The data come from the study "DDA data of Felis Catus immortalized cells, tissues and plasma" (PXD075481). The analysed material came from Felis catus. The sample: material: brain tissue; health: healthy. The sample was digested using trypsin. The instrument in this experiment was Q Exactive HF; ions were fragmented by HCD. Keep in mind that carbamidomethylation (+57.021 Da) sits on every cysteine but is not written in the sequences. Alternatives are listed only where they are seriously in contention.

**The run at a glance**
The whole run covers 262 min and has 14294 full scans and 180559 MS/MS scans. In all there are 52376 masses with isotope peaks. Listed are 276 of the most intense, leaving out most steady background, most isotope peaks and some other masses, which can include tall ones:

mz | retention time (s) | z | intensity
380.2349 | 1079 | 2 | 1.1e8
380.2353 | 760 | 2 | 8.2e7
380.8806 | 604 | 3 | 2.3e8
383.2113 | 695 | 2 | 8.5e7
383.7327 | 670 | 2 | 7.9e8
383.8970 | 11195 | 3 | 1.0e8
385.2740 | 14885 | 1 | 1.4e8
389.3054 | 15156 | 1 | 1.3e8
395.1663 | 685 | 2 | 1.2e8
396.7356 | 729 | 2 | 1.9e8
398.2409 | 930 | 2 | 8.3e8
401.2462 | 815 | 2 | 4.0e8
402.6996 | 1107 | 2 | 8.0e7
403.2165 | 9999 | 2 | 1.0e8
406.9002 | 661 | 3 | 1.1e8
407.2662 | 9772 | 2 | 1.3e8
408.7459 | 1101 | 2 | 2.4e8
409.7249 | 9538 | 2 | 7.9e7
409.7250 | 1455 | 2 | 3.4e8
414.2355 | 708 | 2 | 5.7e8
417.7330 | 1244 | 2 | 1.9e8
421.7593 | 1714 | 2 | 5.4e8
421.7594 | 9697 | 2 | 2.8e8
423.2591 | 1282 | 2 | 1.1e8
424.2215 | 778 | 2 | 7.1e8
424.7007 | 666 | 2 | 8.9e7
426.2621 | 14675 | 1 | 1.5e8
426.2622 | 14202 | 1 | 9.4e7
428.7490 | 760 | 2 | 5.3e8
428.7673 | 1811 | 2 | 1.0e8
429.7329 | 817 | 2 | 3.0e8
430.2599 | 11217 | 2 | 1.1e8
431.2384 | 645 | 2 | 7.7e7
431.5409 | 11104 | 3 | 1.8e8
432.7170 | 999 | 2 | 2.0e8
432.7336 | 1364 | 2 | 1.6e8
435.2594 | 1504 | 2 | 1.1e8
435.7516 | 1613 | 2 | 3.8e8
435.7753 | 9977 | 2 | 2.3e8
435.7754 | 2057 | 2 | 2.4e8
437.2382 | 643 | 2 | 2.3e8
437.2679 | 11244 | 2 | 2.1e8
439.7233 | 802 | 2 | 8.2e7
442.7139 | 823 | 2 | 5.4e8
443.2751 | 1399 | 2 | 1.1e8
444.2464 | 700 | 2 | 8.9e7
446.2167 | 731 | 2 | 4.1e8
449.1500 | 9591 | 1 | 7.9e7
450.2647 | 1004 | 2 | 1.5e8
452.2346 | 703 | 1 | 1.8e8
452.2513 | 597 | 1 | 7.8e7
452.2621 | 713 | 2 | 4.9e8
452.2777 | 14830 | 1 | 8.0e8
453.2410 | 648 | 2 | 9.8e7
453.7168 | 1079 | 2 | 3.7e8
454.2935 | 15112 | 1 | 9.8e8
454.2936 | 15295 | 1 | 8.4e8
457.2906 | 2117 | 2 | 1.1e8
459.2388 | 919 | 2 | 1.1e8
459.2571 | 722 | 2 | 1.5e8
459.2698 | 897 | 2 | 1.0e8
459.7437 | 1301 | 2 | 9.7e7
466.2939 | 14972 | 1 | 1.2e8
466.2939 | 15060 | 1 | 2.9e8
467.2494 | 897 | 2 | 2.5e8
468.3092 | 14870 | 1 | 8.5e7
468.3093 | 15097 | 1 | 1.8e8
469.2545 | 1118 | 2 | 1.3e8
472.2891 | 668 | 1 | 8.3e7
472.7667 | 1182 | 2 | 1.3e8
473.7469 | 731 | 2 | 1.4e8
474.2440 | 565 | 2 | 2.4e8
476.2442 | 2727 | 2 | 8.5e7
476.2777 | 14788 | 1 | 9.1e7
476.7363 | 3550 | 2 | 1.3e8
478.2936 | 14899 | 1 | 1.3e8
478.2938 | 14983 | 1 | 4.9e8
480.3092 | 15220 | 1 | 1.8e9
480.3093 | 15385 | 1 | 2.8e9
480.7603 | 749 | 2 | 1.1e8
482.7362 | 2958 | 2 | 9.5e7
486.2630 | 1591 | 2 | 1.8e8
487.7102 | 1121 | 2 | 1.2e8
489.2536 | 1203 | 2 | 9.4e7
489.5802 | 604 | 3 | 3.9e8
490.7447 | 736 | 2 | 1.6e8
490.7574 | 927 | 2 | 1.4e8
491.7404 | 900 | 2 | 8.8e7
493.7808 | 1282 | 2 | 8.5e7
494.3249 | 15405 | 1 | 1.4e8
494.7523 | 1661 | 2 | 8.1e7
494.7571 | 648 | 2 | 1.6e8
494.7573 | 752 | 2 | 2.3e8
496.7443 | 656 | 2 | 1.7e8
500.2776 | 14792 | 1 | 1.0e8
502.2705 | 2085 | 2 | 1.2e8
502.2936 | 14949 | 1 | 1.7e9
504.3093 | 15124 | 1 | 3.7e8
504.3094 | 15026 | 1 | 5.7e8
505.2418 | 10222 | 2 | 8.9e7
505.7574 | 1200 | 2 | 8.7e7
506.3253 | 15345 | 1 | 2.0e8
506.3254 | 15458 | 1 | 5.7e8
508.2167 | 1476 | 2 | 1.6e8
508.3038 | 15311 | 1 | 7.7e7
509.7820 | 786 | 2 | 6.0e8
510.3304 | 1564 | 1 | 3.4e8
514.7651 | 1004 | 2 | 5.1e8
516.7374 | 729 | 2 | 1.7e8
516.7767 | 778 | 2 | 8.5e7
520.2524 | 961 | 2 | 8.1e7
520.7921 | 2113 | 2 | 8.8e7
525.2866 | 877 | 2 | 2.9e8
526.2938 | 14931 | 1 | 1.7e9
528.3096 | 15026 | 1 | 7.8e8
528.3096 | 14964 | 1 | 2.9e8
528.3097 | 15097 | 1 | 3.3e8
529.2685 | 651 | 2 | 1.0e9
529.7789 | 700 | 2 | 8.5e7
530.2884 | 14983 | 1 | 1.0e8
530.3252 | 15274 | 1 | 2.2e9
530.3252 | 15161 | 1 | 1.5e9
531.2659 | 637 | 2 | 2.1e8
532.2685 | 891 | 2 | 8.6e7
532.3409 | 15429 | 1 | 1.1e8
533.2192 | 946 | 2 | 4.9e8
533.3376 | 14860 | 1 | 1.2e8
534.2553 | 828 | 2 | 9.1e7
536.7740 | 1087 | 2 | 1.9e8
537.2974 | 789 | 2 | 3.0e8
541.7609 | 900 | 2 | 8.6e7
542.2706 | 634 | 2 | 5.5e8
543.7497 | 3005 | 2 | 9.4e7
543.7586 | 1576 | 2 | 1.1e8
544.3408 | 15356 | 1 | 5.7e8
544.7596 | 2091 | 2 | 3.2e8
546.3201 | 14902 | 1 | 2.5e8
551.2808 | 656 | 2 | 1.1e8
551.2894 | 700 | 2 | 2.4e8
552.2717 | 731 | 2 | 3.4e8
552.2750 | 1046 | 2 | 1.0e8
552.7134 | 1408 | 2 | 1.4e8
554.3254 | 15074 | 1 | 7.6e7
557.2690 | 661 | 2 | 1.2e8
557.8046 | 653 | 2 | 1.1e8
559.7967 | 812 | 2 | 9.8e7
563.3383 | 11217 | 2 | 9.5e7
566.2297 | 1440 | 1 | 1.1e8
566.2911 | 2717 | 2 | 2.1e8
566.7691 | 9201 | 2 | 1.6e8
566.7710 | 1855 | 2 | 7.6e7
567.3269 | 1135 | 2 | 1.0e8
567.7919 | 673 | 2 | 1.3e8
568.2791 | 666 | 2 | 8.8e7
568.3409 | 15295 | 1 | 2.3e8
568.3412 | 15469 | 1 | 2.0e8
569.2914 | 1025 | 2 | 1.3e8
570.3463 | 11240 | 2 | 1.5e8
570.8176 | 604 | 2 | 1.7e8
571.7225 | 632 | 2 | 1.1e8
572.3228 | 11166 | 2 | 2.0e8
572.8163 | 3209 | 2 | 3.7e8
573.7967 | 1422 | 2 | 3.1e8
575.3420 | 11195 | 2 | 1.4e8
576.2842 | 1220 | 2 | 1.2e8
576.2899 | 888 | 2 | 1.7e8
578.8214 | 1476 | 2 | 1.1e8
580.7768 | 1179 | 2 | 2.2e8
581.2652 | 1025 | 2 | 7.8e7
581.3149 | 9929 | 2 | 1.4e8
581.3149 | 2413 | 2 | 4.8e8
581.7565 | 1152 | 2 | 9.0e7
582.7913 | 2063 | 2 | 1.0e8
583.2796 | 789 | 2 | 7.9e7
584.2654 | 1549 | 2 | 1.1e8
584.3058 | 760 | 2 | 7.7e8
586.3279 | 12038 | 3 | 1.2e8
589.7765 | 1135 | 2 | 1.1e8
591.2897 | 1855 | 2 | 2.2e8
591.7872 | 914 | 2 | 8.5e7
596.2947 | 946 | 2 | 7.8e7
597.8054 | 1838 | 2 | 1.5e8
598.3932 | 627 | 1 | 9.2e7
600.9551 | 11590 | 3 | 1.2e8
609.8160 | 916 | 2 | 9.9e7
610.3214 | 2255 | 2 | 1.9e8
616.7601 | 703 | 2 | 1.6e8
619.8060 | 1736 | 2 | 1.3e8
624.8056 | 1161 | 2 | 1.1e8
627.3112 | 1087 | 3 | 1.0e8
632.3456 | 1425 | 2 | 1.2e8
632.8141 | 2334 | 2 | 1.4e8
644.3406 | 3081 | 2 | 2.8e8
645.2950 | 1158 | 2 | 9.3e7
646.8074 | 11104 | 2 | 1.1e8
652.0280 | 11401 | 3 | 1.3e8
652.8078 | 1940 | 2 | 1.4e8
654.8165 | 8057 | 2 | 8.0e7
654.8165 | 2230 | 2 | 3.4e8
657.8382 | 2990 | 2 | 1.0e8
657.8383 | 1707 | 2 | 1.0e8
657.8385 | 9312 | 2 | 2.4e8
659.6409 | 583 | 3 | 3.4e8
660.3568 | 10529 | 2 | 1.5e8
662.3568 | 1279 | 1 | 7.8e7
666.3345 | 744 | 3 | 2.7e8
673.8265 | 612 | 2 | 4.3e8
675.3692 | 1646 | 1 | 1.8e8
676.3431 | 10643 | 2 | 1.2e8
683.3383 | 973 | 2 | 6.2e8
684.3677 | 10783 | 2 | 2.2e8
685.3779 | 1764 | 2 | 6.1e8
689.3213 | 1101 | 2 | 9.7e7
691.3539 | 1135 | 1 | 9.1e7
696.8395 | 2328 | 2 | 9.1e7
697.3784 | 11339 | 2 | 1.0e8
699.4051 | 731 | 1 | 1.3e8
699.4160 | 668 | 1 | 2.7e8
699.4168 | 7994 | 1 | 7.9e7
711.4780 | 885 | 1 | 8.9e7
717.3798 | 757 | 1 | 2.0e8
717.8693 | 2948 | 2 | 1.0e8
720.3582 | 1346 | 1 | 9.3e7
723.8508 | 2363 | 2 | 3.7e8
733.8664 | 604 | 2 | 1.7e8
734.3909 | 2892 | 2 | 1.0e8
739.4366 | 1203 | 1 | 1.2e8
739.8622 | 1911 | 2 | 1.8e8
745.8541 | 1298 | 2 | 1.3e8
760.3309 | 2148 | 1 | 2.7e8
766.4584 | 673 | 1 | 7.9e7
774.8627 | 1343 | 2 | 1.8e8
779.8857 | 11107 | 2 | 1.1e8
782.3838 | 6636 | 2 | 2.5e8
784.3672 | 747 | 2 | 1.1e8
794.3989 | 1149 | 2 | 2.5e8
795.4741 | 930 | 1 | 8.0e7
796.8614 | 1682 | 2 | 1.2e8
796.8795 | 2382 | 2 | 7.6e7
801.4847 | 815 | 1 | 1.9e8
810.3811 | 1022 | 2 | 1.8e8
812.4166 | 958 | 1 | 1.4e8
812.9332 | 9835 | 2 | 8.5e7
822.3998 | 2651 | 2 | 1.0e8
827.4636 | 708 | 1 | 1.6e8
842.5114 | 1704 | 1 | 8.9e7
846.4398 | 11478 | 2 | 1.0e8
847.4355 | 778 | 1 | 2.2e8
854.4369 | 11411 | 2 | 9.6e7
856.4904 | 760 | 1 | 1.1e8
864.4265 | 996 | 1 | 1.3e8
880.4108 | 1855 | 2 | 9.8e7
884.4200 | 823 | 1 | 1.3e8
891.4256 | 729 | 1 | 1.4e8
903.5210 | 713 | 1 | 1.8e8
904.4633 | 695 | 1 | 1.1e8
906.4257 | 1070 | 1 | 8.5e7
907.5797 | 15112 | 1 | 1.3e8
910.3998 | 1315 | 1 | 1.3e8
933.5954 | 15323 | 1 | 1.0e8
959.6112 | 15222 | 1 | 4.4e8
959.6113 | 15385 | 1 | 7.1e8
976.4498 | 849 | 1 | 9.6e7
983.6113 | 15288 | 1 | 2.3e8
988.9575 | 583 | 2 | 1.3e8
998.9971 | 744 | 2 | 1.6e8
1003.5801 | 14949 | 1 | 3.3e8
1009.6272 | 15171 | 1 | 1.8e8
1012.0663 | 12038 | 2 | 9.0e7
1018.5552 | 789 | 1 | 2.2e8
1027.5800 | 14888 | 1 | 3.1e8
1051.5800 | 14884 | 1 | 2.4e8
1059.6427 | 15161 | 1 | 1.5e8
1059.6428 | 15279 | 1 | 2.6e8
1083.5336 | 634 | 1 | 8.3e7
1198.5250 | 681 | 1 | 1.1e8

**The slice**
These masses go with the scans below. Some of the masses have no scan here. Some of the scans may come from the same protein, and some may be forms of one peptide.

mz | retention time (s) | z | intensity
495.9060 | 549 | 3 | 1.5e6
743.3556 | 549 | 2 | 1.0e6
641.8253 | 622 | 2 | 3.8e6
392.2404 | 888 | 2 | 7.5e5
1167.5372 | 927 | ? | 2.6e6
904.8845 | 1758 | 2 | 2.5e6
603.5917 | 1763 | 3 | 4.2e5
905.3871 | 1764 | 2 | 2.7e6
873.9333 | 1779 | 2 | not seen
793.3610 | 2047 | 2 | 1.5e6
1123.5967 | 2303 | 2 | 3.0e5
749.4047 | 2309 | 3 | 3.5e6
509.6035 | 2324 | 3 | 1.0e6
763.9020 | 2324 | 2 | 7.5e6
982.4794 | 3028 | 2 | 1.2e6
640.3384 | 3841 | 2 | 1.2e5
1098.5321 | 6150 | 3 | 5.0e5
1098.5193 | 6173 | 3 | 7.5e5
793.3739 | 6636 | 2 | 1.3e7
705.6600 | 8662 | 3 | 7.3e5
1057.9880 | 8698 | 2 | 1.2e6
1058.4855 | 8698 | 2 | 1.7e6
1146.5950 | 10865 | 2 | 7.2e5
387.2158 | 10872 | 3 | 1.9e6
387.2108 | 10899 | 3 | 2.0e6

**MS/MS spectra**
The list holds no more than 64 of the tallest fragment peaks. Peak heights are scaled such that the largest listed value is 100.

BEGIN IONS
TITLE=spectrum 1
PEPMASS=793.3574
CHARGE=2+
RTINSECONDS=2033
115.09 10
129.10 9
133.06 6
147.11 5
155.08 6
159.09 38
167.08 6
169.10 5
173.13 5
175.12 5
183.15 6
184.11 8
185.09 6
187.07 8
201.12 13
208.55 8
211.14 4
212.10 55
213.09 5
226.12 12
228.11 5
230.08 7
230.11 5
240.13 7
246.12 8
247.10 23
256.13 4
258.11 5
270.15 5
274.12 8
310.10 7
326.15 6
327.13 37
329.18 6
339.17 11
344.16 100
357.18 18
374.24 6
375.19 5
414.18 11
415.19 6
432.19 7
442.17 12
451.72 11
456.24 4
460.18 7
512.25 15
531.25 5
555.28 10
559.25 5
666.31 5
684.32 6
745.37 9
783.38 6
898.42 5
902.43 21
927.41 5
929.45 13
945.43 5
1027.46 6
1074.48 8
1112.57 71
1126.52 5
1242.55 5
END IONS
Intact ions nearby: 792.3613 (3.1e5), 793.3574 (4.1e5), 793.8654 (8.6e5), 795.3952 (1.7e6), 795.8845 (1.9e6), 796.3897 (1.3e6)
Shortlist: {"ADSWVEKEEPAPNN": 0.99}
From: DBC1/CARP1 catalytically inactive NUDIX hydrolase domain-containing protein (CCAR2, A0ABI8A8M2)
Fragment assignments:
mz,ion
133.06,y1+
159.09,Imm-W
169.10,internal-PA
184.11,internal-PN-CO
187.07,b2+
212.10,internal-PN
230.08,y2-NH3+
246.12,internal-SW-CO
247.10,y2+
274.12,internal-SW
326.15,y3-H2O+
327.13,y3-NH3+
344.16,y3+
415.19,y4+
432.19,a4+
442.17,b4-H2O+
460.18,b4+
512.25,y5+
531.25,a5+
559.25,b5+
898.42,y8+
927.41,b8-H2O+
945.43,b8+
1027.46,y9+
1074.48,b9+
1126.52,y10+
1242.55,b11+

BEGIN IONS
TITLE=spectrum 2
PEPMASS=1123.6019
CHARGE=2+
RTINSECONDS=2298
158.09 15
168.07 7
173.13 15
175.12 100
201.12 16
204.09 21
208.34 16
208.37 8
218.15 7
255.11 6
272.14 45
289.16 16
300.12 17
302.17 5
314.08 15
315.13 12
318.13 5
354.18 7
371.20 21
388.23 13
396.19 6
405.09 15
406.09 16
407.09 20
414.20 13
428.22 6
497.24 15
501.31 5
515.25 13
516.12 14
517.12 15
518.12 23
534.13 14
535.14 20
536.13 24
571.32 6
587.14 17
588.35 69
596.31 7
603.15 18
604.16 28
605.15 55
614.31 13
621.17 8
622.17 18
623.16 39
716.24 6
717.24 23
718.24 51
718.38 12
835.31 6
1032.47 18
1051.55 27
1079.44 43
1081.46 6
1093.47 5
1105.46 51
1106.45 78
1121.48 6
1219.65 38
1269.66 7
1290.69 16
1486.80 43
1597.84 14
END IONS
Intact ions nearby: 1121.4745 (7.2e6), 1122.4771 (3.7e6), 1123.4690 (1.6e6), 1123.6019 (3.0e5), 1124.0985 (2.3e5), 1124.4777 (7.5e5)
Shortlist: {"TVTSGSVQPVAPAPHVGQTVDAK": 0.90}
From: RAB11 family interacting protein 5 (RAB11FIP5, A0ABI7XL84)
Fragment assignments:
mz,ion
173.13,a2+
201.12,b2+
218.15,y2+
302.17,b3+
428.22,b5-H2O+
515.25,b6-H2O+
614.31,b7-H2O+
718.38,y7+
1051.55,y10+
1219.65,y12+
1290.69,y13+
1486.80,y15+
1597.84,y16-NH3+

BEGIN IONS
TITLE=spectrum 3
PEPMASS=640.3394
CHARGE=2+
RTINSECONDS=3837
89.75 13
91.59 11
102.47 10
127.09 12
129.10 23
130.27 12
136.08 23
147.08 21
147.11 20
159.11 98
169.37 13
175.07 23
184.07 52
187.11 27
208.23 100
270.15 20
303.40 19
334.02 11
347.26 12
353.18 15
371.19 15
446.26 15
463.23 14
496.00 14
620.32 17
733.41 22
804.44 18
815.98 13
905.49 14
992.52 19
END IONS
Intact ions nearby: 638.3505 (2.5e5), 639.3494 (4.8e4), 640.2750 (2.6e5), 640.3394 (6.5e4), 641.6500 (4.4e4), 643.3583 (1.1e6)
Shortlist: {"SSLSTALSSGLEK": 0.99}
From: RAB11 family interacting protein 5 (RAB11FIP5, A0ABI7XL84)
Fragment assignments:
mz,ion
129.10,y1-H2O+
147.08,a2+
147.11,y1+
175.07,b2+
270.15,b3-H2O+
446.26,y4+
620.32,y6+
733.41,y7+
804.44,y8+
905.49,y9+
992.52,y10+

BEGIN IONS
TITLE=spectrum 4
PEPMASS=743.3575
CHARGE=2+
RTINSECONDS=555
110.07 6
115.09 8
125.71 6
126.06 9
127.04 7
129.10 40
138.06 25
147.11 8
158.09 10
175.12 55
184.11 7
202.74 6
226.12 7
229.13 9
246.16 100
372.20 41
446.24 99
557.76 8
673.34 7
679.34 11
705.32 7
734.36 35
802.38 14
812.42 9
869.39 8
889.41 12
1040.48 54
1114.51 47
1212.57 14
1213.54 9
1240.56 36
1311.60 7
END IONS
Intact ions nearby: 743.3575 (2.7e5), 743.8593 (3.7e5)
Shortlist: {"AGSRPQSPSGDAEAR": 0.99}
From: BTB domain-containing protein (KBTBD11, A0ABI7VX12)
Fragment assignments:
mz,ion
158.09,y1-NH3+
175.12,y1+
226.12,internal-PQ
229.13,y2-NH3+
246.16,y2+
372.20,b4+
446.24,y4+
557.76,y11++
705.32,y7+
734.36,prec-H2O++
802.38,y8+
889.41,y9+
1040.48,b11+
1114.51,y11+
1212.57,a13+
1240.56,b13+
1311.60,b14+

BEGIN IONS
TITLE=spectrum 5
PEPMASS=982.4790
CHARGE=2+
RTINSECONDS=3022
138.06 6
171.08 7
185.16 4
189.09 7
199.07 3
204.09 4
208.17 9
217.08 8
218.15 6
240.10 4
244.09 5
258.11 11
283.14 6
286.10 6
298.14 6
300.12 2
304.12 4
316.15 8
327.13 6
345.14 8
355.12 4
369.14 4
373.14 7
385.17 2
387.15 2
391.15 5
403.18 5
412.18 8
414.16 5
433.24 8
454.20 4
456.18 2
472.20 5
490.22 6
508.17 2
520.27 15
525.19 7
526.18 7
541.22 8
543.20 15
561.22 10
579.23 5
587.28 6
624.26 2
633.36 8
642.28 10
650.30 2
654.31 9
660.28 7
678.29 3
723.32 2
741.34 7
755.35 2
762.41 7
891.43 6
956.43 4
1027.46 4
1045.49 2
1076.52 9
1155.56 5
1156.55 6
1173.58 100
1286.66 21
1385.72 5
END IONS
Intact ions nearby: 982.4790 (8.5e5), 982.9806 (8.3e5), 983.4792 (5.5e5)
Shortlist: {"STSSSEVLPGQEELSSQAK": 0.99}
From: RAB11 family interacting protein 5 (RAB11FIP5, A0ABI7XL84)
Fragment assignments:
mz,ion
171.08,b2-H2O+
189.09,b2+
199.07,internal-SE-H2O
217.08,internal-SE
218.15,y2+
258.11,b3-H2O+
283.14,internal-PGQ
286.10,internal-SSE-H2O
298.14,internal-SEV-H2O
304.12,internal-SSE
316.15,internal-SEV
345.14,b4-H2O+
369.14,internal-QEE-H2O
387.15,internal-QEE
391.15,internal-SSSE
403.18,internal-SSEV
412.18,internal-PGQE
433.24,y4+
520.27,y5+
541.22,internal-PGQEE
561.22,b6-H2O+
579.23,b6+
633.36,y6+
650.30,a7+
654.31,internal-PGQEEL
660.28,b7-H2O+
678.29,b7+
762.41,y7+
891.43,y8+
1076.52,y10+
1155.56,y11-H2O+
1156.55,y11-NH3+
1173.58,y11+
1286.66,y12+
1385.72,y13+

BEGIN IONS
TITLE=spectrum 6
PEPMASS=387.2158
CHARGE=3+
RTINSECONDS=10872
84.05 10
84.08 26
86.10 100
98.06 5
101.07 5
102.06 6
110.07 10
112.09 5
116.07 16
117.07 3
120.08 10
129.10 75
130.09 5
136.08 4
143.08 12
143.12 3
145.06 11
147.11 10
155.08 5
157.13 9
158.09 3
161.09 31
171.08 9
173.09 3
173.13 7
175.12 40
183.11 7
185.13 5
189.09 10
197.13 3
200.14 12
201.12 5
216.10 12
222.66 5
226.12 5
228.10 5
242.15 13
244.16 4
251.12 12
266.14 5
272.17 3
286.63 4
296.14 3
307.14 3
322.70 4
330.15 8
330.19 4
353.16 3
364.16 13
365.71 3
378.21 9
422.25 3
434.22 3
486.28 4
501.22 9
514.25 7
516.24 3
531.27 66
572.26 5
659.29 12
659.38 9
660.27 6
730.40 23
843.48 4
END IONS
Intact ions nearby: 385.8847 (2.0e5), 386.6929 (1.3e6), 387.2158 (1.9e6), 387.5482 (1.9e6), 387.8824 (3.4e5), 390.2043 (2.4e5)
Shortlist: {"TSGALAKPQMR": 0.99}
From: Cytochrome c oxidase subunit 6C (A0ABI7Y279)
Fragment assignments:
mz,ion
84.05,Imm-Q-NH3
84.08,Imm-K-NH3
86.10,Imm-L/I
101.07,Imm-Q
112.09,Imm-R-NH3
117.07,internal-SG-CO
145.06,internal-SG
157.13,internal-AL-CO
158.09,y1-NH3+
161.09,a2+
171.08,b2-H2O+
175.12,y1+
185.13,internal-AL
189.09,b2+
200.14,internal-AK
216.10,internal-SGA
226.12,internal-PQ
228.10,b3-H2O+
242.15,internal-GAL
266.14,y4++
330.19,y5++
365.71,y6++
422.25,y7++
434.22,y3+
486.28,y9++
514.25,y4-NH3+
531.27,y4+
659.38,y5+
730.40,y6+
843.48,y7+

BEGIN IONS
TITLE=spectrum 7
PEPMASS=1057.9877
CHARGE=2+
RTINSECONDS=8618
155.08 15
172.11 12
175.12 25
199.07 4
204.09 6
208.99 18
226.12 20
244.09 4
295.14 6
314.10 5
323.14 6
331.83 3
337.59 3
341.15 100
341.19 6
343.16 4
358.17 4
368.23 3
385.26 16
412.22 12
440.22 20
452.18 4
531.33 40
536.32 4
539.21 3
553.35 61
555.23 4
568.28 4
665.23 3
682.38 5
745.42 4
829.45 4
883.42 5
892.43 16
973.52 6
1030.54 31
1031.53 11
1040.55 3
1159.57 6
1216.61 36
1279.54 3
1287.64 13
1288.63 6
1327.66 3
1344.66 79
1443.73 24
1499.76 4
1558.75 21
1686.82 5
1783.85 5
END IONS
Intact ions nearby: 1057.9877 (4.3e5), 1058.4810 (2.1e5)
Shortlist: {"DSEPGADVGAGEGGSFEPAPLR": 0.99}
From: BTB domain-containing protein (KBTBD11, A0ABI7VX12)
Fragment assignments:
mz,ion
155.08,internal-PG
175.12,y1+
226.12,internal-PGA
244.09,internal-GAD
314.10,b3-H2O+
341.15,internal-PGAD
343.16,internal-GADV
368.23,y3-NH3+
385.26,y3+
440.22,internal-PGADV
536.32,y5-NH3+
539.21,b6-H2O+
553.35,y5+
682.38,y6+
829.45,y7+
883.42,y19-H2O++
892.43,y19++
973.52,y9+
1030.54,y10+
1159.57,y11+
1216.61,y12+
1287.64,y13+
1344.66,y14+
1443.73,y15+
1558.75,y16+
1686.82,y18+
1783.85,y19+

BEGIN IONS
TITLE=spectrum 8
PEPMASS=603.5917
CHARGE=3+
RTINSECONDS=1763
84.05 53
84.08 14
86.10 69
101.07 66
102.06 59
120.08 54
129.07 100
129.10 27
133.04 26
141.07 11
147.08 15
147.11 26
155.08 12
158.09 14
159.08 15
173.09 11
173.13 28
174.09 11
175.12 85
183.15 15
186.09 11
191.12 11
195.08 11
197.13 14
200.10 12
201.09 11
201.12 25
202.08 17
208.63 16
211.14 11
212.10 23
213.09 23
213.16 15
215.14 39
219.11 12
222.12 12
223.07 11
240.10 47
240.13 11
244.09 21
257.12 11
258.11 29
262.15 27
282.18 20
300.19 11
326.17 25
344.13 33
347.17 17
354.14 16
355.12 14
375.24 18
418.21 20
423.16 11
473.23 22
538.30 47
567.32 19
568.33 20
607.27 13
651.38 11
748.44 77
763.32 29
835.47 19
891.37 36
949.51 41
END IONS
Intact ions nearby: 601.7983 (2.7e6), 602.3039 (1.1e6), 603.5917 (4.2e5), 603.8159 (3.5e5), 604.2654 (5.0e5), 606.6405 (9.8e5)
Shortlist: {"GAEAGDAFAQGACGQAGDR": 0.90}
From: BTB domain-containing protein (KBTBD11, A0ABI7VX12)
Fragment assignments:
mz,ion
84.05,Imm-E-H2O
101.07,a2+
102.06,Imm-E
120.08,Imm-F
129.07,b2+
133.04,Imm-C(cam)
158.09,y1-NH3+
174.09,y3++
175.12,y1+
240.10,b3-H2O+
244.09,internal-AGD
257.12,internal-AQG
258.11,b3+
347.17,y3+
418.21,y4+
763.32,y7+
891.37,y9+
Apparently also in the isolation window: EQNSPIYISR, charge 2, m/z 603.81; its peaks: y2+ 262.15, y3+ 375.24, y4+ 538.30, y5+ 651.38, y6+ 748.44, y7+ 835.47

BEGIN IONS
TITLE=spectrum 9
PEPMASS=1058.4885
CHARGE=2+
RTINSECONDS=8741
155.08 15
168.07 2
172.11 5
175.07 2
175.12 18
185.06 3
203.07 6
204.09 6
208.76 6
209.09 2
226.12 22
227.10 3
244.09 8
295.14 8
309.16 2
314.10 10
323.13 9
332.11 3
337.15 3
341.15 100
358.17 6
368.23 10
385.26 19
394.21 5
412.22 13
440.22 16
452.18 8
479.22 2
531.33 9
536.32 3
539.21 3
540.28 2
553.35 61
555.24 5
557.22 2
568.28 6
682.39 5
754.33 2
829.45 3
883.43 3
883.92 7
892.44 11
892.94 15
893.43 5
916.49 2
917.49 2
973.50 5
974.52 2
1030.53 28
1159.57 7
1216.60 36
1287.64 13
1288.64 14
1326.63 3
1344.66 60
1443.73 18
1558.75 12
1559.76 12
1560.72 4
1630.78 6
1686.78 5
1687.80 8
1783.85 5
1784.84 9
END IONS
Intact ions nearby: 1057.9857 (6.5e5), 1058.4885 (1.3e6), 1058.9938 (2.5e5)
Shortlist: {"DSEPGADVGAGEGGSFEPAPLR via the M+1 peak": 0.99}
From: BTB domain-containing protein (KBTBD11, A0ABI7VX12)
Fragment assignments:
mz,ion
155.08,internal-PG
175.07,a2+
175.12,y1+
185.06,b2-H2O+
203.07,b2+
209.09,internal-EP-H2O
226.12,internal-PGA
227.10,internal-EP
244.09,internal-GAD
314.10,b3-H2O+
332.11,b3+
341.15,internal-PGAD
368.23,y3-NH3+
385.26,y3+
440.22,internal-PGADV
536.32,y5-NH3+
539.21,b6-H2O+
553.35,y5+
557.22,b6+
682.39,y6+
829.45,y7+
883.43,y19-H2O++
883.92,y19-NH3++
892.44,y19++
892.94,y19++ M+1
916.49,y8+
917.49,y8+ M+1
973.50,y9+
1030.53,y10+
1159.57,y11+
1216.60,y12+
1287.64,y13+
1288.64,y13+ M+1
1326.63,y14-H2O+
1344.66,y14+
1443.73,y15+
1558.75,y16+
1559.76,y16+ M+1
1686.78,y18+
1783.85,y19+
1784.84,y19+ M+1

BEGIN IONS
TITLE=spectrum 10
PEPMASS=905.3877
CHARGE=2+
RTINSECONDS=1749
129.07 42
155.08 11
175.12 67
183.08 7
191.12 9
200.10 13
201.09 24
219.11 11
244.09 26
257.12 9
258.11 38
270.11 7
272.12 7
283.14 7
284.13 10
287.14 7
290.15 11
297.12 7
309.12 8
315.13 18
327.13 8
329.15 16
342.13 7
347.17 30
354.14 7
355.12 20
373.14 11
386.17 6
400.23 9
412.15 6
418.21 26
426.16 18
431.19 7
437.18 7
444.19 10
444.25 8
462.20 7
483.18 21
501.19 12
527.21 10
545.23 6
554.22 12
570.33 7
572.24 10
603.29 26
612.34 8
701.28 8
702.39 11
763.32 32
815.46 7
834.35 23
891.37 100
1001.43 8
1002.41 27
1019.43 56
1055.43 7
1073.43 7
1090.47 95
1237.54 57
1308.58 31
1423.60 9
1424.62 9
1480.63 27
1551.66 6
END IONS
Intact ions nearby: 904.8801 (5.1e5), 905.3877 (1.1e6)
Shortlist: {"GAEAGDAFAQGACGQAGDR via the M+1 peak": 0.99}
From: BTB domain-containing protein (KBTBD11, A0ABI7VX12)
Fragment assignments:
mz,ion
129.07,b2+
175.12,y1+
183.08,internal-AE-H2O
191.12,internal-AF-CO
200.10,internal-AQ
201.09,internal-AE
219.11,internal-AF
244.09,internal-AGD
257.12,internal-AQG
258.11,b3+
272.12,internal-AEA
290.15,y2+
315.13,internal-AGDA
329.15,b4+
347.17,y3+
386.17,b5+
418.21,y4+
483.18,b6-H2O+
501.19,b6+
554.22,b7-H2O+
603.29,y6+
701.28,b8-H2O+
763.32,y7+
834.35,y8+
891.37,y9+
1001.43,y10-H2O+
1002.41,y10-NH3+
1019.43,y10+
1090.47,y11+
1237.54,y12+
1308.58,y13+
1423.60,y14+
1480.63,y15+
1551.66,y16+

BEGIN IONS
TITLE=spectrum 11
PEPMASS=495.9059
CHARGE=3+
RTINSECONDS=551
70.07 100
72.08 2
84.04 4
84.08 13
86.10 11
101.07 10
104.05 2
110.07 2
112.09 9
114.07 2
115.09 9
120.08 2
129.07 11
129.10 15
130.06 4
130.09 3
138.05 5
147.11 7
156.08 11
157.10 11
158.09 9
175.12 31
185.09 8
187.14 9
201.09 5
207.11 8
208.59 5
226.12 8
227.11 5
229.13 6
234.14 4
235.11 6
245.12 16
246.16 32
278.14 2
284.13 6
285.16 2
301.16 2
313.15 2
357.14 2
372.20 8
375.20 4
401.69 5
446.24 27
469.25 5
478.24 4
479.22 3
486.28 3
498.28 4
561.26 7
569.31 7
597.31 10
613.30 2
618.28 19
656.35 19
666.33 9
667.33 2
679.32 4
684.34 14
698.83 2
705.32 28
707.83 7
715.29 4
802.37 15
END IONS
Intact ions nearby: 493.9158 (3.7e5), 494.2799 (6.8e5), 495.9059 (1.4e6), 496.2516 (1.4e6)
Same neutral mass as scan 4, in a different charge state and at about the same time. Shared peaks include scan 4's b4+, y1+, y2+, y4+, y7+ and y8+.
Shortlist: {"AGSRPQSPSGDAEAR": 0.99}
From: BTB domain-containing protein (KBTBD11, A0ABI7VX12)
Fragment assignments:
mz,ion
70.07,Imm-P
84.04,Imm-E-H2O
101.07,a2+
112.09,Imm-R-NH3
129.07,b2+
157.10,internal-SP-CO
158.09,y1-NH3+
175.12,y1+
185.09,internal-SP
201.09,internal-AE
226.12,internal-PQ
229.13,y2-NH3+
246.16,y2+
301.16,internal-GSR
313.15,internal-PQS
357.14,internal-PSGD
372.20,b4+
375.20,y3+
401.69,y8++
446.24,y4+
469.25,b5+
561.26,y5+
569.31,a6+
597.31,b6+
618.28,y6+
656.35,a7+
666.33,b7-H2O+
667.33,b7-NH3+
679.32,y13++
684.34,b7+
698.83,y14-H2O++
705.32,y7+
707.83,y14++
802.37,y8+

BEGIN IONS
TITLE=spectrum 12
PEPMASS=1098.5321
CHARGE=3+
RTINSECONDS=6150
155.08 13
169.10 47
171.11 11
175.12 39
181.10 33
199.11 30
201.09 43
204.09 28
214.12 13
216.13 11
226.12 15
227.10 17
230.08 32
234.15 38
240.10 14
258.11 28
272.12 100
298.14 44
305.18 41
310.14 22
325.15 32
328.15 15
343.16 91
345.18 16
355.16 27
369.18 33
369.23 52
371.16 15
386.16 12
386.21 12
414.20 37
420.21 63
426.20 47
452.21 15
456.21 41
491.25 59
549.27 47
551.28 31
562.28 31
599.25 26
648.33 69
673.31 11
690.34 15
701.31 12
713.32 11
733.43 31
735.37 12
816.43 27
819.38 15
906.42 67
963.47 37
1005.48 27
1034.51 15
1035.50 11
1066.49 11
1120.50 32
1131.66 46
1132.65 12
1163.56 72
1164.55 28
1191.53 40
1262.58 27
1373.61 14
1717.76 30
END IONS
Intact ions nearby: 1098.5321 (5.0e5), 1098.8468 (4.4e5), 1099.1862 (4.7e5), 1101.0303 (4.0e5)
Shortlist: {"AAEAAPPPQEVSVEAEPTEQAADVSEQAADASK": 0.90}
From: DBC1/CARP1 catalytically inactive NUDIX hydrolase domain-containing protein (CCAR2, A0ABI8A8M2)
Fragment assignments:
mz,ion
216.13,y2-H2O+
234.15,y2+
258.11,internal-AAD
272.12,b3+
298.14,internal-AEP
305.18,y3+
310.14,internal-EPT-H2O
325.15,b4-H2O+
328.15,internal-EPT
343.16,b4+
355.16,internal-PQE
369.18,internal-EAAP
414.20,b5+
420.21,y4+
452.21,internal-PPQE
456.21,internal-PTEQ
491.25,y5+
549.27,internal-PPPQE
551.28,internal-PPQEV
562.28,y6+
648.33,internal-PPPQEV
673.31,y7-NH3+
690.34,y7+
819.38,y8+
906.42,y9+
1005.48,y10+
1120.50,y11+
1191.53,y12+
1262.58,y13+
1373.61,y14-NH3+
1717.76,y17+

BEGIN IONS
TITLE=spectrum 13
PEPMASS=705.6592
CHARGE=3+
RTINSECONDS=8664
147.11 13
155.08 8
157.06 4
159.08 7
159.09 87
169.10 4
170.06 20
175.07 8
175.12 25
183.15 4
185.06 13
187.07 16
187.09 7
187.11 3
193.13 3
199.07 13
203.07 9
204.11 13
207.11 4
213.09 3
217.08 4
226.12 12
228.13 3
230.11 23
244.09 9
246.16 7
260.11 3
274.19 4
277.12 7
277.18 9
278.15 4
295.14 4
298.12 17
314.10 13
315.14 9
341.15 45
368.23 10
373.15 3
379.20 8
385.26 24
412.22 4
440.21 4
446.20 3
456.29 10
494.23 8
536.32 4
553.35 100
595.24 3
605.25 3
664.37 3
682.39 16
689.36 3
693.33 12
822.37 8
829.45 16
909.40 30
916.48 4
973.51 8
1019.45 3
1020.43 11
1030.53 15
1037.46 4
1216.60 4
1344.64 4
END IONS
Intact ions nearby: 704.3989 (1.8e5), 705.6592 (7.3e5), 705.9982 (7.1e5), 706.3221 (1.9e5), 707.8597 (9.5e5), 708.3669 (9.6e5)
Same neutral mass as scan 7, at another charge. The peaks in common include scan 7's y3+, y5+, y6+, y7+, y9+, y10+, y12+ and y14+.
Shortlist: {"DSEPGADVGAGEGGSFEPAPLR": 0.99}
From: BTB domain-containing protein (KBTBD11, A0ABI7VX12)
Fragment assignments:
mz,ion
175.07,a2+
175.12,y1+
185.06,b2-H2O+
193.13,y3++
203.07,b2+
226.12,internal-PGA
228.13,internal-VGA
244.09,internal-GAD
277.18,y5++
314.10,b3-H2O+
341.15,internal-PGAD
368.23,y3-NH3+
385.26,y3+
456.29,y4+
536.32,y5-NH3+
553.35,y5+
664.37,y6-H2O+
682.39,y6+
829.45,y7+
916.48,y8+
973.51,y9+
1030.53,y10+
1216.60,y12+
1344.64,y14+

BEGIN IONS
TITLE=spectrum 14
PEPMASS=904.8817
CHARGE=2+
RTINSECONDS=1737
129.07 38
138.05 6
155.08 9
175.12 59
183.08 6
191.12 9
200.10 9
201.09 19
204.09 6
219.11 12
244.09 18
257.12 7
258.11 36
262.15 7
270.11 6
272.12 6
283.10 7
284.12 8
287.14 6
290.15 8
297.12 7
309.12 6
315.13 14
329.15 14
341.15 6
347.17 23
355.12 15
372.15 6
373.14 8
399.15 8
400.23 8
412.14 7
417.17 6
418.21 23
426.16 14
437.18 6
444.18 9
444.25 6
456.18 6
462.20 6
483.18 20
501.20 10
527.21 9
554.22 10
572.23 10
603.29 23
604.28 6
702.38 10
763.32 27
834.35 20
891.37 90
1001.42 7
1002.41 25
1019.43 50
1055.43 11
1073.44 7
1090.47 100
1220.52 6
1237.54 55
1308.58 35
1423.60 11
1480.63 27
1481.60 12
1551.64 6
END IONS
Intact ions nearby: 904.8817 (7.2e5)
Same neutral mass as scan 8, in a different charge state and at about the same time. Shared peaks include scan 8's b2+, b3+, y1+, y3+, y4+, y7+ and y9+.
Shortlist: {"GAEAGDAFAQGACGQAGDR": 0.99}
From: BTB domain-containing protein (KBTBD11, A0ABI7VX12)
Fragment assignments:
mz,ion
129.07,b2+
175.12,y1+
183.08,internal-AE-H2O
191.12,internal-AF-CO
200.10,internal-AQ
201.09,internal-AE
219.11,internal-AF
244.09,internal-AGD
257.12,internal-AQG
258.11,b3+
272.12,internal-AEA
290.15,y2+
315.13,internal-AGDA
329.15,b4+
347.17,y3+
372.15,internal-QAGD
373.14,internal-EAGD
418.21,y4+
483.18,b6-H2O+
501.20,b6+
554.22,b7-H2O+
572.23,b7+
603.29,y6+
763.32,y7+
834.35,y8+
891.37,y9+
1001.42,y10-H2O+
1002.41,y10-NH3+
1019.43,y10+
1073.44,y11-NH3+
1090.47,y11+
1220.52,y12-NH3+
1237.54,y12+
1308.58,y13+
1423.60,y14+
1480.63,y15+

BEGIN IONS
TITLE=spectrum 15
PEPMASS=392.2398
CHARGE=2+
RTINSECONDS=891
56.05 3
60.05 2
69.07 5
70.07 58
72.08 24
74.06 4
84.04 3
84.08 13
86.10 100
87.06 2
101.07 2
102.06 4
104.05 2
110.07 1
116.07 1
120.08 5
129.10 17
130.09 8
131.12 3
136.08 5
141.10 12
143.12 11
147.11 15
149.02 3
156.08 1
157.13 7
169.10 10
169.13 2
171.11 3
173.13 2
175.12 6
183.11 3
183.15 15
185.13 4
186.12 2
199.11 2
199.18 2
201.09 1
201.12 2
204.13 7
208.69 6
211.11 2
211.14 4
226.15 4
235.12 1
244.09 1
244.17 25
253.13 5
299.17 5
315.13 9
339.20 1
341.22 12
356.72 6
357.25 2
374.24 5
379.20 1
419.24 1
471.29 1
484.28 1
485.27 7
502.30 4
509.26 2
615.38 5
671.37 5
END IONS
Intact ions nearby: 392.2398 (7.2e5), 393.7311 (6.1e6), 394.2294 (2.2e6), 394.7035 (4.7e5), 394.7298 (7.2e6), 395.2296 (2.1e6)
Shortlist: {"APIQGLGK": 0.95}
From: Cilia- and flagella-associated protein 418 (CFAP418, A0ABI7YQM4)
Fragment assignments:
mz,ion
70.07,Imm-P
84.04,Imm-Q-NH3
84.08,Imm-K-NH3
86.10,Imm-L/I
101.07,Imm-Q
129.10,y1-H2O+
130.09,y1-NH3+
141.10,a2+
143.12,internal-GL-CO
147.11,y1+
169.10,b2+
171.11,internal-GL
183.15,internal-PI-CO
186.12,y2-H2O+
204.13,y2+
211.14,internal-PI
299.17,internal-IQG
339.20,internal-PIQ
356.72,y7++
374.24,y4+
485.27,y5-NH3+
502.30,y5+
615.38,y6+

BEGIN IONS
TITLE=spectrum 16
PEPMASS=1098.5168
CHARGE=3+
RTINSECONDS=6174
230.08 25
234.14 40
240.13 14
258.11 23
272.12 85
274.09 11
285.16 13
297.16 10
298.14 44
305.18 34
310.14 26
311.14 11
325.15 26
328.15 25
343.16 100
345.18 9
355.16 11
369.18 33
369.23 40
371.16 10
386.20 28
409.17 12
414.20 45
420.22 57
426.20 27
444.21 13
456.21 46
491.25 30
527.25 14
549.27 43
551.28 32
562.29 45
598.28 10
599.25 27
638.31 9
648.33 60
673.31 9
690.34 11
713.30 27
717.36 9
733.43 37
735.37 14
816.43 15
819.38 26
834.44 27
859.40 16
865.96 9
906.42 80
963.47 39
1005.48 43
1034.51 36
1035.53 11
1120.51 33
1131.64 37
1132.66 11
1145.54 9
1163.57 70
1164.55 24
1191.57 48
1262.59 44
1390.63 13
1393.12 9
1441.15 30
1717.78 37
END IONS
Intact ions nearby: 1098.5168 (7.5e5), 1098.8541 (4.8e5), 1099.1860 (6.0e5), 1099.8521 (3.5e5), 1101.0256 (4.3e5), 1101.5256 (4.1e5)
The same precursor as scan 12 and at about the same time. Recurring here: scan 12's y6+, y7+, y8+, y9+, y10+, y11+, y13+ and y17+.
Shortlist: {"AAEAAPPPQEVSVEAEPTEQAADVSEQAADASK": 0.99}
From: DBC1/CARP1 catalytically inactive NUDIX hydrolase domain-containing protein (CCAR2, A0ABI8A8M2)
Fragment assignments:
mz,ion
234.14,y2+
240.13,internal-AAP
258.11,internal-QE
272.12,b3+
298.14,internal-AEP
305.18,y3+
310.14,internal-EPT-H2O
325.15,b4-H2O+
328.15,internal-EPT
343.16,b4+
355.16,internal-PQE
369.18,internal-EAAP
386.20,a5+
414.20,b5+
420.22,y4+
444.21,internal-QEVS
456.21,internal-PTEQ
491.25,y5+
527.25,internal-PTEQA
549.27,internal-PPPQE
551.28,internal-PPQEV
562.29,y6+
598.28,internal-PTEQAA
638.31,internal-PPQEVS
648.33,internal-PPPQEV
673.31,y7-NH3+
690.34,y7+
819.38,y8+
859.40,y17++
906.42,y9+
1005.48,y10+
1120.51,y11+
1262.59,y13+
1390.63,y14+
1717.78,y17+

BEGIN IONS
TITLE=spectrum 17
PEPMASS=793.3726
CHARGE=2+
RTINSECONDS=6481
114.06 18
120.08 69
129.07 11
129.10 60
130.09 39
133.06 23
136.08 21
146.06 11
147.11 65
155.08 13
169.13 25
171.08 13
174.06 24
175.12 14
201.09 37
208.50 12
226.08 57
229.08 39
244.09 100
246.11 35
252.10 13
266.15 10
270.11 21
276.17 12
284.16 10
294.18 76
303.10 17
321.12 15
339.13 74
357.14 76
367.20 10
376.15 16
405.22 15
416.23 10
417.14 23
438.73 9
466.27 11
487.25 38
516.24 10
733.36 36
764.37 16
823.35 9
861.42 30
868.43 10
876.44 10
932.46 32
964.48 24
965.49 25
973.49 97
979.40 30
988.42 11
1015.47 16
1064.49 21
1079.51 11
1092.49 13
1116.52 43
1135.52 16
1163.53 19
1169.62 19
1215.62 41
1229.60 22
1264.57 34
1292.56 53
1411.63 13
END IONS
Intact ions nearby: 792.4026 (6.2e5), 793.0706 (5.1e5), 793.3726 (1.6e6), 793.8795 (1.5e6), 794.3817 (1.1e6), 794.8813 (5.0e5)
Shortlist: {"[Acetyl]-MENPVPPCALYPR": 0.99}
From: BTB domain-containing protein (KBTBD11, A0ABI7VX12)
Fragment assignments:
mz,ion
136.08,Imm-Y
146.06,a1+
174.06,b1+
175.12,y1+
303.10,b2+
417.14,b3+
438.73,y7++
487.25,y8++
876.44,y7+
973.49,y8+
1169.62,y10+
1411.63,b12+

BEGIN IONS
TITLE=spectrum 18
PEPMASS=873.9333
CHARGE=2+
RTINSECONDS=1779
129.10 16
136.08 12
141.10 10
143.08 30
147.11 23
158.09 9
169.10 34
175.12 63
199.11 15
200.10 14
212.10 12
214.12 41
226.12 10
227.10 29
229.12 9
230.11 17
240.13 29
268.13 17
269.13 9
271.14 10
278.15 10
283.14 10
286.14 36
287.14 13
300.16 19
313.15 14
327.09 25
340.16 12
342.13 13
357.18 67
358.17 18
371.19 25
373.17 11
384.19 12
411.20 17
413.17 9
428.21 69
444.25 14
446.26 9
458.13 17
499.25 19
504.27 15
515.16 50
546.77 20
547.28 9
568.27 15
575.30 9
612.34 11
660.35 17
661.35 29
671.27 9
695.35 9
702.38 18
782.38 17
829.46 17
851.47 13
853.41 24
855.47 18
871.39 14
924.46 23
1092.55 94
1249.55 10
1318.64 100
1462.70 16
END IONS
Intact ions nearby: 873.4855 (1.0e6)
Shortlist: {"AAAAGSPEPAAASSSFQAR": 0.99}
From: C2 domain-containing protein (MCTP1, A0ABI7WR64)
Fragment assignments:
mz,ion
143.08,b2+
158.09,y1-NH3+
175.12,y1+
200.10,internal-AAG
212.10,internal-AAS-H2O
214.12,b3+
230.11,internal-AAS
240.13,internal-PAA
271.14,internal-AAAG
287.14,internal-AAGS
313.15,internal-AGSP
411.20,b6-H2O+
546.77,y11++
695.35,y6+
782.38,y7+
853.41,y8+
924.46,y9+
1092.55,y11+
1318.64,y13+
1462.70,y15+

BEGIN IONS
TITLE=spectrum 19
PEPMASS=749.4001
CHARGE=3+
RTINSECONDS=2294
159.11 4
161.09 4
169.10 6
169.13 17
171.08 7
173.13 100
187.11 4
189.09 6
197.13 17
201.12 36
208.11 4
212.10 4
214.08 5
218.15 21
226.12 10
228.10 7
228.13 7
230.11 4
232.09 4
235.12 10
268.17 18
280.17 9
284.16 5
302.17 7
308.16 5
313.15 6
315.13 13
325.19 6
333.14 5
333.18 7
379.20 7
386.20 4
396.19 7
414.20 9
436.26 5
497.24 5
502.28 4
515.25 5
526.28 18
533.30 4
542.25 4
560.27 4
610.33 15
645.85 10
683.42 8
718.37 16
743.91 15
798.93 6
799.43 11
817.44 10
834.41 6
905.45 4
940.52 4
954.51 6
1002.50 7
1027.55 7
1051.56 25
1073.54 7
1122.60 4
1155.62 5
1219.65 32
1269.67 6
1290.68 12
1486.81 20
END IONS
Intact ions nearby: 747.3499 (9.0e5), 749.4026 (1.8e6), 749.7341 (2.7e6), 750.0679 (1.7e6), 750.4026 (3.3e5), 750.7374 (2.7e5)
Same neutral mass as scan 2, in a different charge state and at about the same time. Shared peaks include scan 2's b2+, b3+, y2+, y7+, y10+, y12+, y13+ and y15+.
Shortlist: {"TVTSGSVQPVAPAPHVGQTVDAK": 0.99}
From: RAB11 family interacting protein 5 (RAB11FIP5, A0ABI7XL84)
Fragment assignments:
mz,ion
159.11,internal-SV-CO
161.09,internal-TS-CO
169.10,internal-AP
169.13,internal-PV-CO
171.08,internal-TS-H2O
173.13,a2+
187.11,internal-SV
189.09,internal-TS
197.13,internal-PV
201.12,b2+
212.10,internal-QT-H2O
214.08,internal-SGS-H2O
218.15,y2+
226.12,internal-QP
228.13,internal-VQ
230.11,internal-QT
232.09,internal-SGS
235.12,internal-PH
268.17,internal-PVA
284.16,b3-H2O+
302.17,b3+
325.19,internal-VQP
333.18,y3+
386.20,internal-VGQT
436.26,internal-PVAPA
502.28,internal-PAPHV
515.25,b6-H2O+
526.28,y10++
533.30,y5+
610.33,y12++
645.85,y13++
718.37,y7+
743.91,y15++
798.93,y16-H2O++
799.43,y8-H2O+
817.44,y8+
954.51,y9+
1027.55,b11+
1051.56,y10+
1122.60,y11+
1219.65,y12+
1290.68,y13+
1486.81,y15+

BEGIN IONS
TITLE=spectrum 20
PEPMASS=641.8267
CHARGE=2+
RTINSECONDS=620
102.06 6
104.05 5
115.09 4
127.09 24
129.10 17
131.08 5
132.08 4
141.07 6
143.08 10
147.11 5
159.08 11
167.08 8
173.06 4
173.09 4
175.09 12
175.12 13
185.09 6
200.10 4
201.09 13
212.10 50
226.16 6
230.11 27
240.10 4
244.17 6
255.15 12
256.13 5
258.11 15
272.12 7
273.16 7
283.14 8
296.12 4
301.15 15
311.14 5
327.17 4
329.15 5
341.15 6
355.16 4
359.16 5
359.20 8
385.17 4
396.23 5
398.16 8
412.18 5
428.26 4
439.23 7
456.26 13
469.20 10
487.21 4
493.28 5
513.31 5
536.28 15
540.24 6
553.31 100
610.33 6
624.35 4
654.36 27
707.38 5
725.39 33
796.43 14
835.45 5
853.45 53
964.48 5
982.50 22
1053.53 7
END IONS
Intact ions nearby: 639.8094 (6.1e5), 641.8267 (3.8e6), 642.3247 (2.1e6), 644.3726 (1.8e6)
Shortlist: {"ASAAEGAATPPPSR": 0.99}
From: BTB domain-containing protein (KBTBD11, A0ABI7VX12)
Fragment assignments:
mz,ion
102.06,Imm-E
115.09,internal-AA-CO
131.08,a2+
141.07,b2-H2O+
143.08,internal-AA
159.08,b2+
167.08,internal-PS-H2O
173.09,internal-AT
175.12,y1+
185.09,internal-PS
200.10,internal-GAA
201.09,internal-AE
212.10,b3-H2O+
230.11,b3+
240.10,internal-AEG-H2O
258.11,internal-AEG
272.12,internal-AAE
273.16,a4+
283.14,b4-H2O+
301.15,b4+
329.15,internal-AAEG
359.16,internal-SAAE
359.20,y3+
412.18,b5-H2O+
439.23,y4-NH3+
456.26,y4+
469.20,b6-H2O+
487.21,b6+
536.28,y5-NH3+
540.24,b7-H2O+
553.31,y5+
654.36,y6+
707.38,y7-H2O+
725.39,y7+
796.43,y8+
835.45,y9-H2O+
853.45,y9+
964.48,y10-H2O+
982.50,y10+
1053.53,y11+

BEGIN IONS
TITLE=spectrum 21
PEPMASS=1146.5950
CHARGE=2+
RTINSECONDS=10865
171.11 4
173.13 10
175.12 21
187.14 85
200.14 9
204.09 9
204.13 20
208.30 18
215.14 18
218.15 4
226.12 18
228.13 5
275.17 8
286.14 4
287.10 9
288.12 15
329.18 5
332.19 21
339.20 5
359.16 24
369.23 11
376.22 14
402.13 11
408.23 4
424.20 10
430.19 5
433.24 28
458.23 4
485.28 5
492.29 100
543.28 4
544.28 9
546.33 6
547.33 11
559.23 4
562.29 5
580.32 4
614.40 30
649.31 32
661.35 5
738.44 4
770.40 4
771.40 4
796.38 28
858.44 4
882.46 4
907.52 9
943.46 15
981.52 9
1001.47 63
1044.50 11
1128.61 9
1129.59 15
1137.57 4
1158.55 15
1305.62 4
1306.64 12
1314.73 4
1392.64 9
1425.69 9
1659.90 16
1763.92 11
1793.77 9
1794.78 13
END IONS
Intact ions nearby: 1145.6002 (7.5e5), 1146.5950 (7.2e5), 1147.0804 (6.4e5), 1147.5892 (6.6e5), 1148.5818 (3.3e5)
Shortlist: {"ATDAVAPQLSLANCYEVLSAAK": 0.90}
From: BTB domain-containing protein (KBTBD11, A0ABI7VX12)
Fragment assignments:
mz,ion
200.14,y2-H2O+
218.15,y2+
288.12,b3+
359.16,b4+
376.22,y4+
458.23,b5+
882.46,y16++
1137.57,prec-H2O++
1425.69,y13+
1763.92,y16+

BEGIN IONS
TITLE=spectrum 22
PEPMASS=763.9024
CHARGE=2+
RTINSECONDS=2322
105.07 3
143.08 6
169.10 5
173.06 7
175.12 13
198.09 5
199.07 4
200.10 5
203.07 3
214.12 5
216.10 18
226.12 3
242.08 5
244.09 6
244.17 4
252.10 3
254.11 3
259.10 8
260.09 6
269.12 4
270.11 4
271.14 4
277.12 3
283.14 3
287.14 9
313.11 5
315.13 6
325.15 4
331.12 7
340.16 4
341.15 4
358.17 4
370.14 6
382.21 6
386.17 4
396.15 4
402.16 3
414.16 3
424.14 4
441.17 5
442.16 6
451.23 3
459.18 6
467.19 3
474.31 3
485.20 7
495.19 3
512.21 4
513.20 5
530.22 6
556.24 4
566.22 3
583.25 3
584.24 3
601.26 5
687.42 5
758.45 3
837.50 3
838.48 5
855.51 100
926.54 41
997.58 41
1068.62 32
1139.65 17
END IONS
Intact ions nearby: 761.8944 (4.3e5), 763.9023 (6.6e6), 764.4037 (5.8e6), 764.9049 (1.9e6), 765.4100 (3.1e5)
Shortlist: {"GDSQAAAAPAGGVSVLR": 0.99}
From: BTB domain-containing protein (KBTBD11, A0ABI7VX12)
Fragment assignments:
mz,ion
143.08,internal-AA
169.10,internal-AP
173.06,b2+
175.12,y1+
198.09,internal-SQ-H2O
200.10,internal-QA
203.07,internal-DS
214.12,internal-AAA
216.10,internal-SQ
226.12,internal-PAG
242.08,b3-H2O+
260.09,b3+
269.12,internal-SQA-H2O
271.14,internal-QAA
283.14,internal-PAGG
287.14,internal-SQA
313.11,internal-DSQ-H2O
331.12,internal-DSQ
358.17,internal-SQAA
370.14,b4-H2O+
382.21,internal-PAGGV
402.16,internal-DSQA
441.17,b5-H2O+
442.16,b5-NH3+
459.18,b5+
474.31,y4+
512.21,b6-H2O+
513.20,b6-NH3+
530.22,b6+
583.25,b7-H2O+
584.24,b7-NH3+
601.26,b7+
687.42,y7+
758.45,y8+
837.50,y9-H2O+
838.48,y9-NH3+
855.51,y9+
926.54,y10+
997.58,y11+
1068.62,y12+
1139.65,y13+

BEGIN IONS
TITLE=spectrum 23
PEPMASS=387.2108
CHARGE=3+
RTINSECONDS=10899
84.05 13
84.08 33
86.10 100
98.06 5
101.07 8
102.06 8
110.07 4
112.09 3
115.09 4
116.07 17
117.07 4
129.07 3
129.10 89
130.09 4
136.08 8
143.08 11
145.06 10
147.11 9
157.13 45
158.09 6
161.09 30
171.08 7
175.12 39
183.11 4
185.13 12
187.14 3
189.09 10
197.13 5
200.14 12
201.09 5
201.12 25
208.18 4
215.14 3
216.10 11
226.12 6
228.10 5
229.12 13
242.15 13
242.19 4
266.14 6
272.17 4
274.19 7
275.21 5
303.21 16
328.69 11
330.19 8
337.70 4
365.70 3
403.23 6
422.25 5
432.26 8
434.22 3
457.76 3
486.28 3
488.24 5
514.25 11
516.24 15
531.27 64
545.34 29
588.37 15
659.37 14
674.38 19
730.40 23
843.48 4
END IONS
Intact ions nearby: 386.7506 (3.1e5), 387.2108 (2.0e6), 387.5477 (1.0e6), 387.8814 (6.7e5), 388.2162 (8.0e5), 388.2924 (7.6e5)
Same precursor as scan 6 and at about the same time. Recurring here: that scan's y4++, y5+, y5++, y6+, y6++, y7+, y7++ and y9++.
Shortlist: {"TSGALAKPQMR": 0.99}
From: Cytochrome c oxidase subunit 6C (A0ABI7Y279)
Fragment assignments:
mz,ion
84.05,Imm-Q-NH3
84.08,Imm-K-NH3
86.10,Imm-L/I
101.07,Imm-Q
112.09,Imm-R-NH3
158.09,y1-NH3+
161.09,a2+
171.08,b2-H2O+
175.12,y1+
189.09,b2+
216.10,internal-SGA
228.10,b3-H2O+
242.15,internal-GAL
266.14,y4++
330.19,y5++
365.70,y6++
422.25,y7++
434.22,y3+
457.76,y8++
486.28,y9++
531.27,y4+
659.37,y5+
730.40,y6+
843.48,y7+

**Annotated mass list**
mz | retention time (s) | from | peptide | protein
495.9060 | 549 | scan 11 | AGSRPQSPSGDAEAR | KBTBD11
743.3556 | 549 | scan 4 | AGSRPQSPSGDAEAR | KBTBD11
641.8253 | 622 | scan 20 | ASAAEGAATPPPSR | KBTBD11
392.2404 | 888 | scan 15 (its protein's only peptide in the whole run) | APIQGLGK | CFAP418 (rests on one peptide)
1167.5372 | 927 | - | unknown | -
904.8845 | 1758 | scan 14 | GAEAGDAFAQGACGQAGDR | KBTBD11
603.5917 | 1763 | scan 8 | GAEAGDAFAQGACGQAGDR | KBTBD11
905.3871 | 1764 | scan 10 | GAEAGDAFAQGACGQAGDR via the M+1 peak | KBTBD11
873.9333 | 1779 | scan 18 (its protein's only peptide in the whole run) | AAAAGSPEPAAASSSFQAR | MCTP1 (rests on one peptide)
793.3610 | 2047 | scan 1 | ADSWVEKEEPAPNN | CCAR2
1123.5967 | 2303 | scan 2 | TVTSGSVQPVAPAPHVGQTVDAK | RAB11FIP5
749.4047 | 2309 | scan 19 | TVTSGSVQPVAPAPHVGQTVDAK | RAB11FIP5
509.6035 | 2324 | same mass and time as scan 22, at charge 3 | GDSQAAAAPAGGVSVLR | KBTBD11
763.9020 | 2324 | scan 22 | GDSQAAAAPAGGVSVLR | KBTBD11
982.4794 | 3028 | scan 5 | STSSSEVLPGQEELSSQAK | RAB11FIP5
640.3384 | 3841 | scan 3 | SSLSTALSSGLEK | RAB11FIP5
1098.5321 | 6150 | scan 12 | AAEAAPPPQEVSVEAEPTEQAADVSEQAADASK | CCAR2
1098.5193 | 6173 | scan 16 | AAEAAPPPQEVSVEAEPTEQAADVSEQAADASK | CCAR2
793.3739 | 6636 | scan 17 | [Acetyl]-MENPVPPCALYPR | KBTBD11
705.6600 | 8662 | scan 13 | DSEPGADVGAGEGGSFEPAPLR | KBTBD11
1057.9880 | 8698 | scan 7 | DSEPGADVGAGEGGSFEPAPLR | KBTBD11
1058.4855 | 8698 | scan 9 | DSEPGADVGAGEGGSFEPAPLR via the M+1 peak | KBTBD11
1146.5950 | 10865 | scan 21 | ATDAVAPQLSLANCYEVLSAAK | KBTBD11
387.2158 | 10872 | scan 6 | TSGALAKPQMR | Cytochrome c oxidase subunit 6C (A0ABI7Y279)
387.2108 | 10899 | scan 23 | TSGALAKPQMR | Cytochrome c oxidase subunit 6C (A0ABI7Y279)

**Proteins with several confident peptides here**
- Scans 1, 12 and 16: 2 peptides of DBC1/CARP1 catalytically inactive NUDIX hydrolase domain-containing protein (CCAR2, A0ABI8A8M2). These scans cover residues 447-479 and 905-918 of its 918 residues.
- Scans 2, 3, 5 and 19: 3 peptides of RAB11 family interacting protein 5 (RAB11FIP5, A0ABI7XL84). These scans cover residues 393-411, 1207-1219 and 1222-1244 of its 1314 residues.
- Scans 4, 7, 8, 9, 10, 11, 13, 14, 17, 20, 21 and 22: 7 peptides of BTB domain-containing protein (KBTBD11, A0ABI7VX12). These scans cover residues 1-13, 19-37, 78-91, 278-299, 363-377, 567-583 and 635-656 of its 684 residues.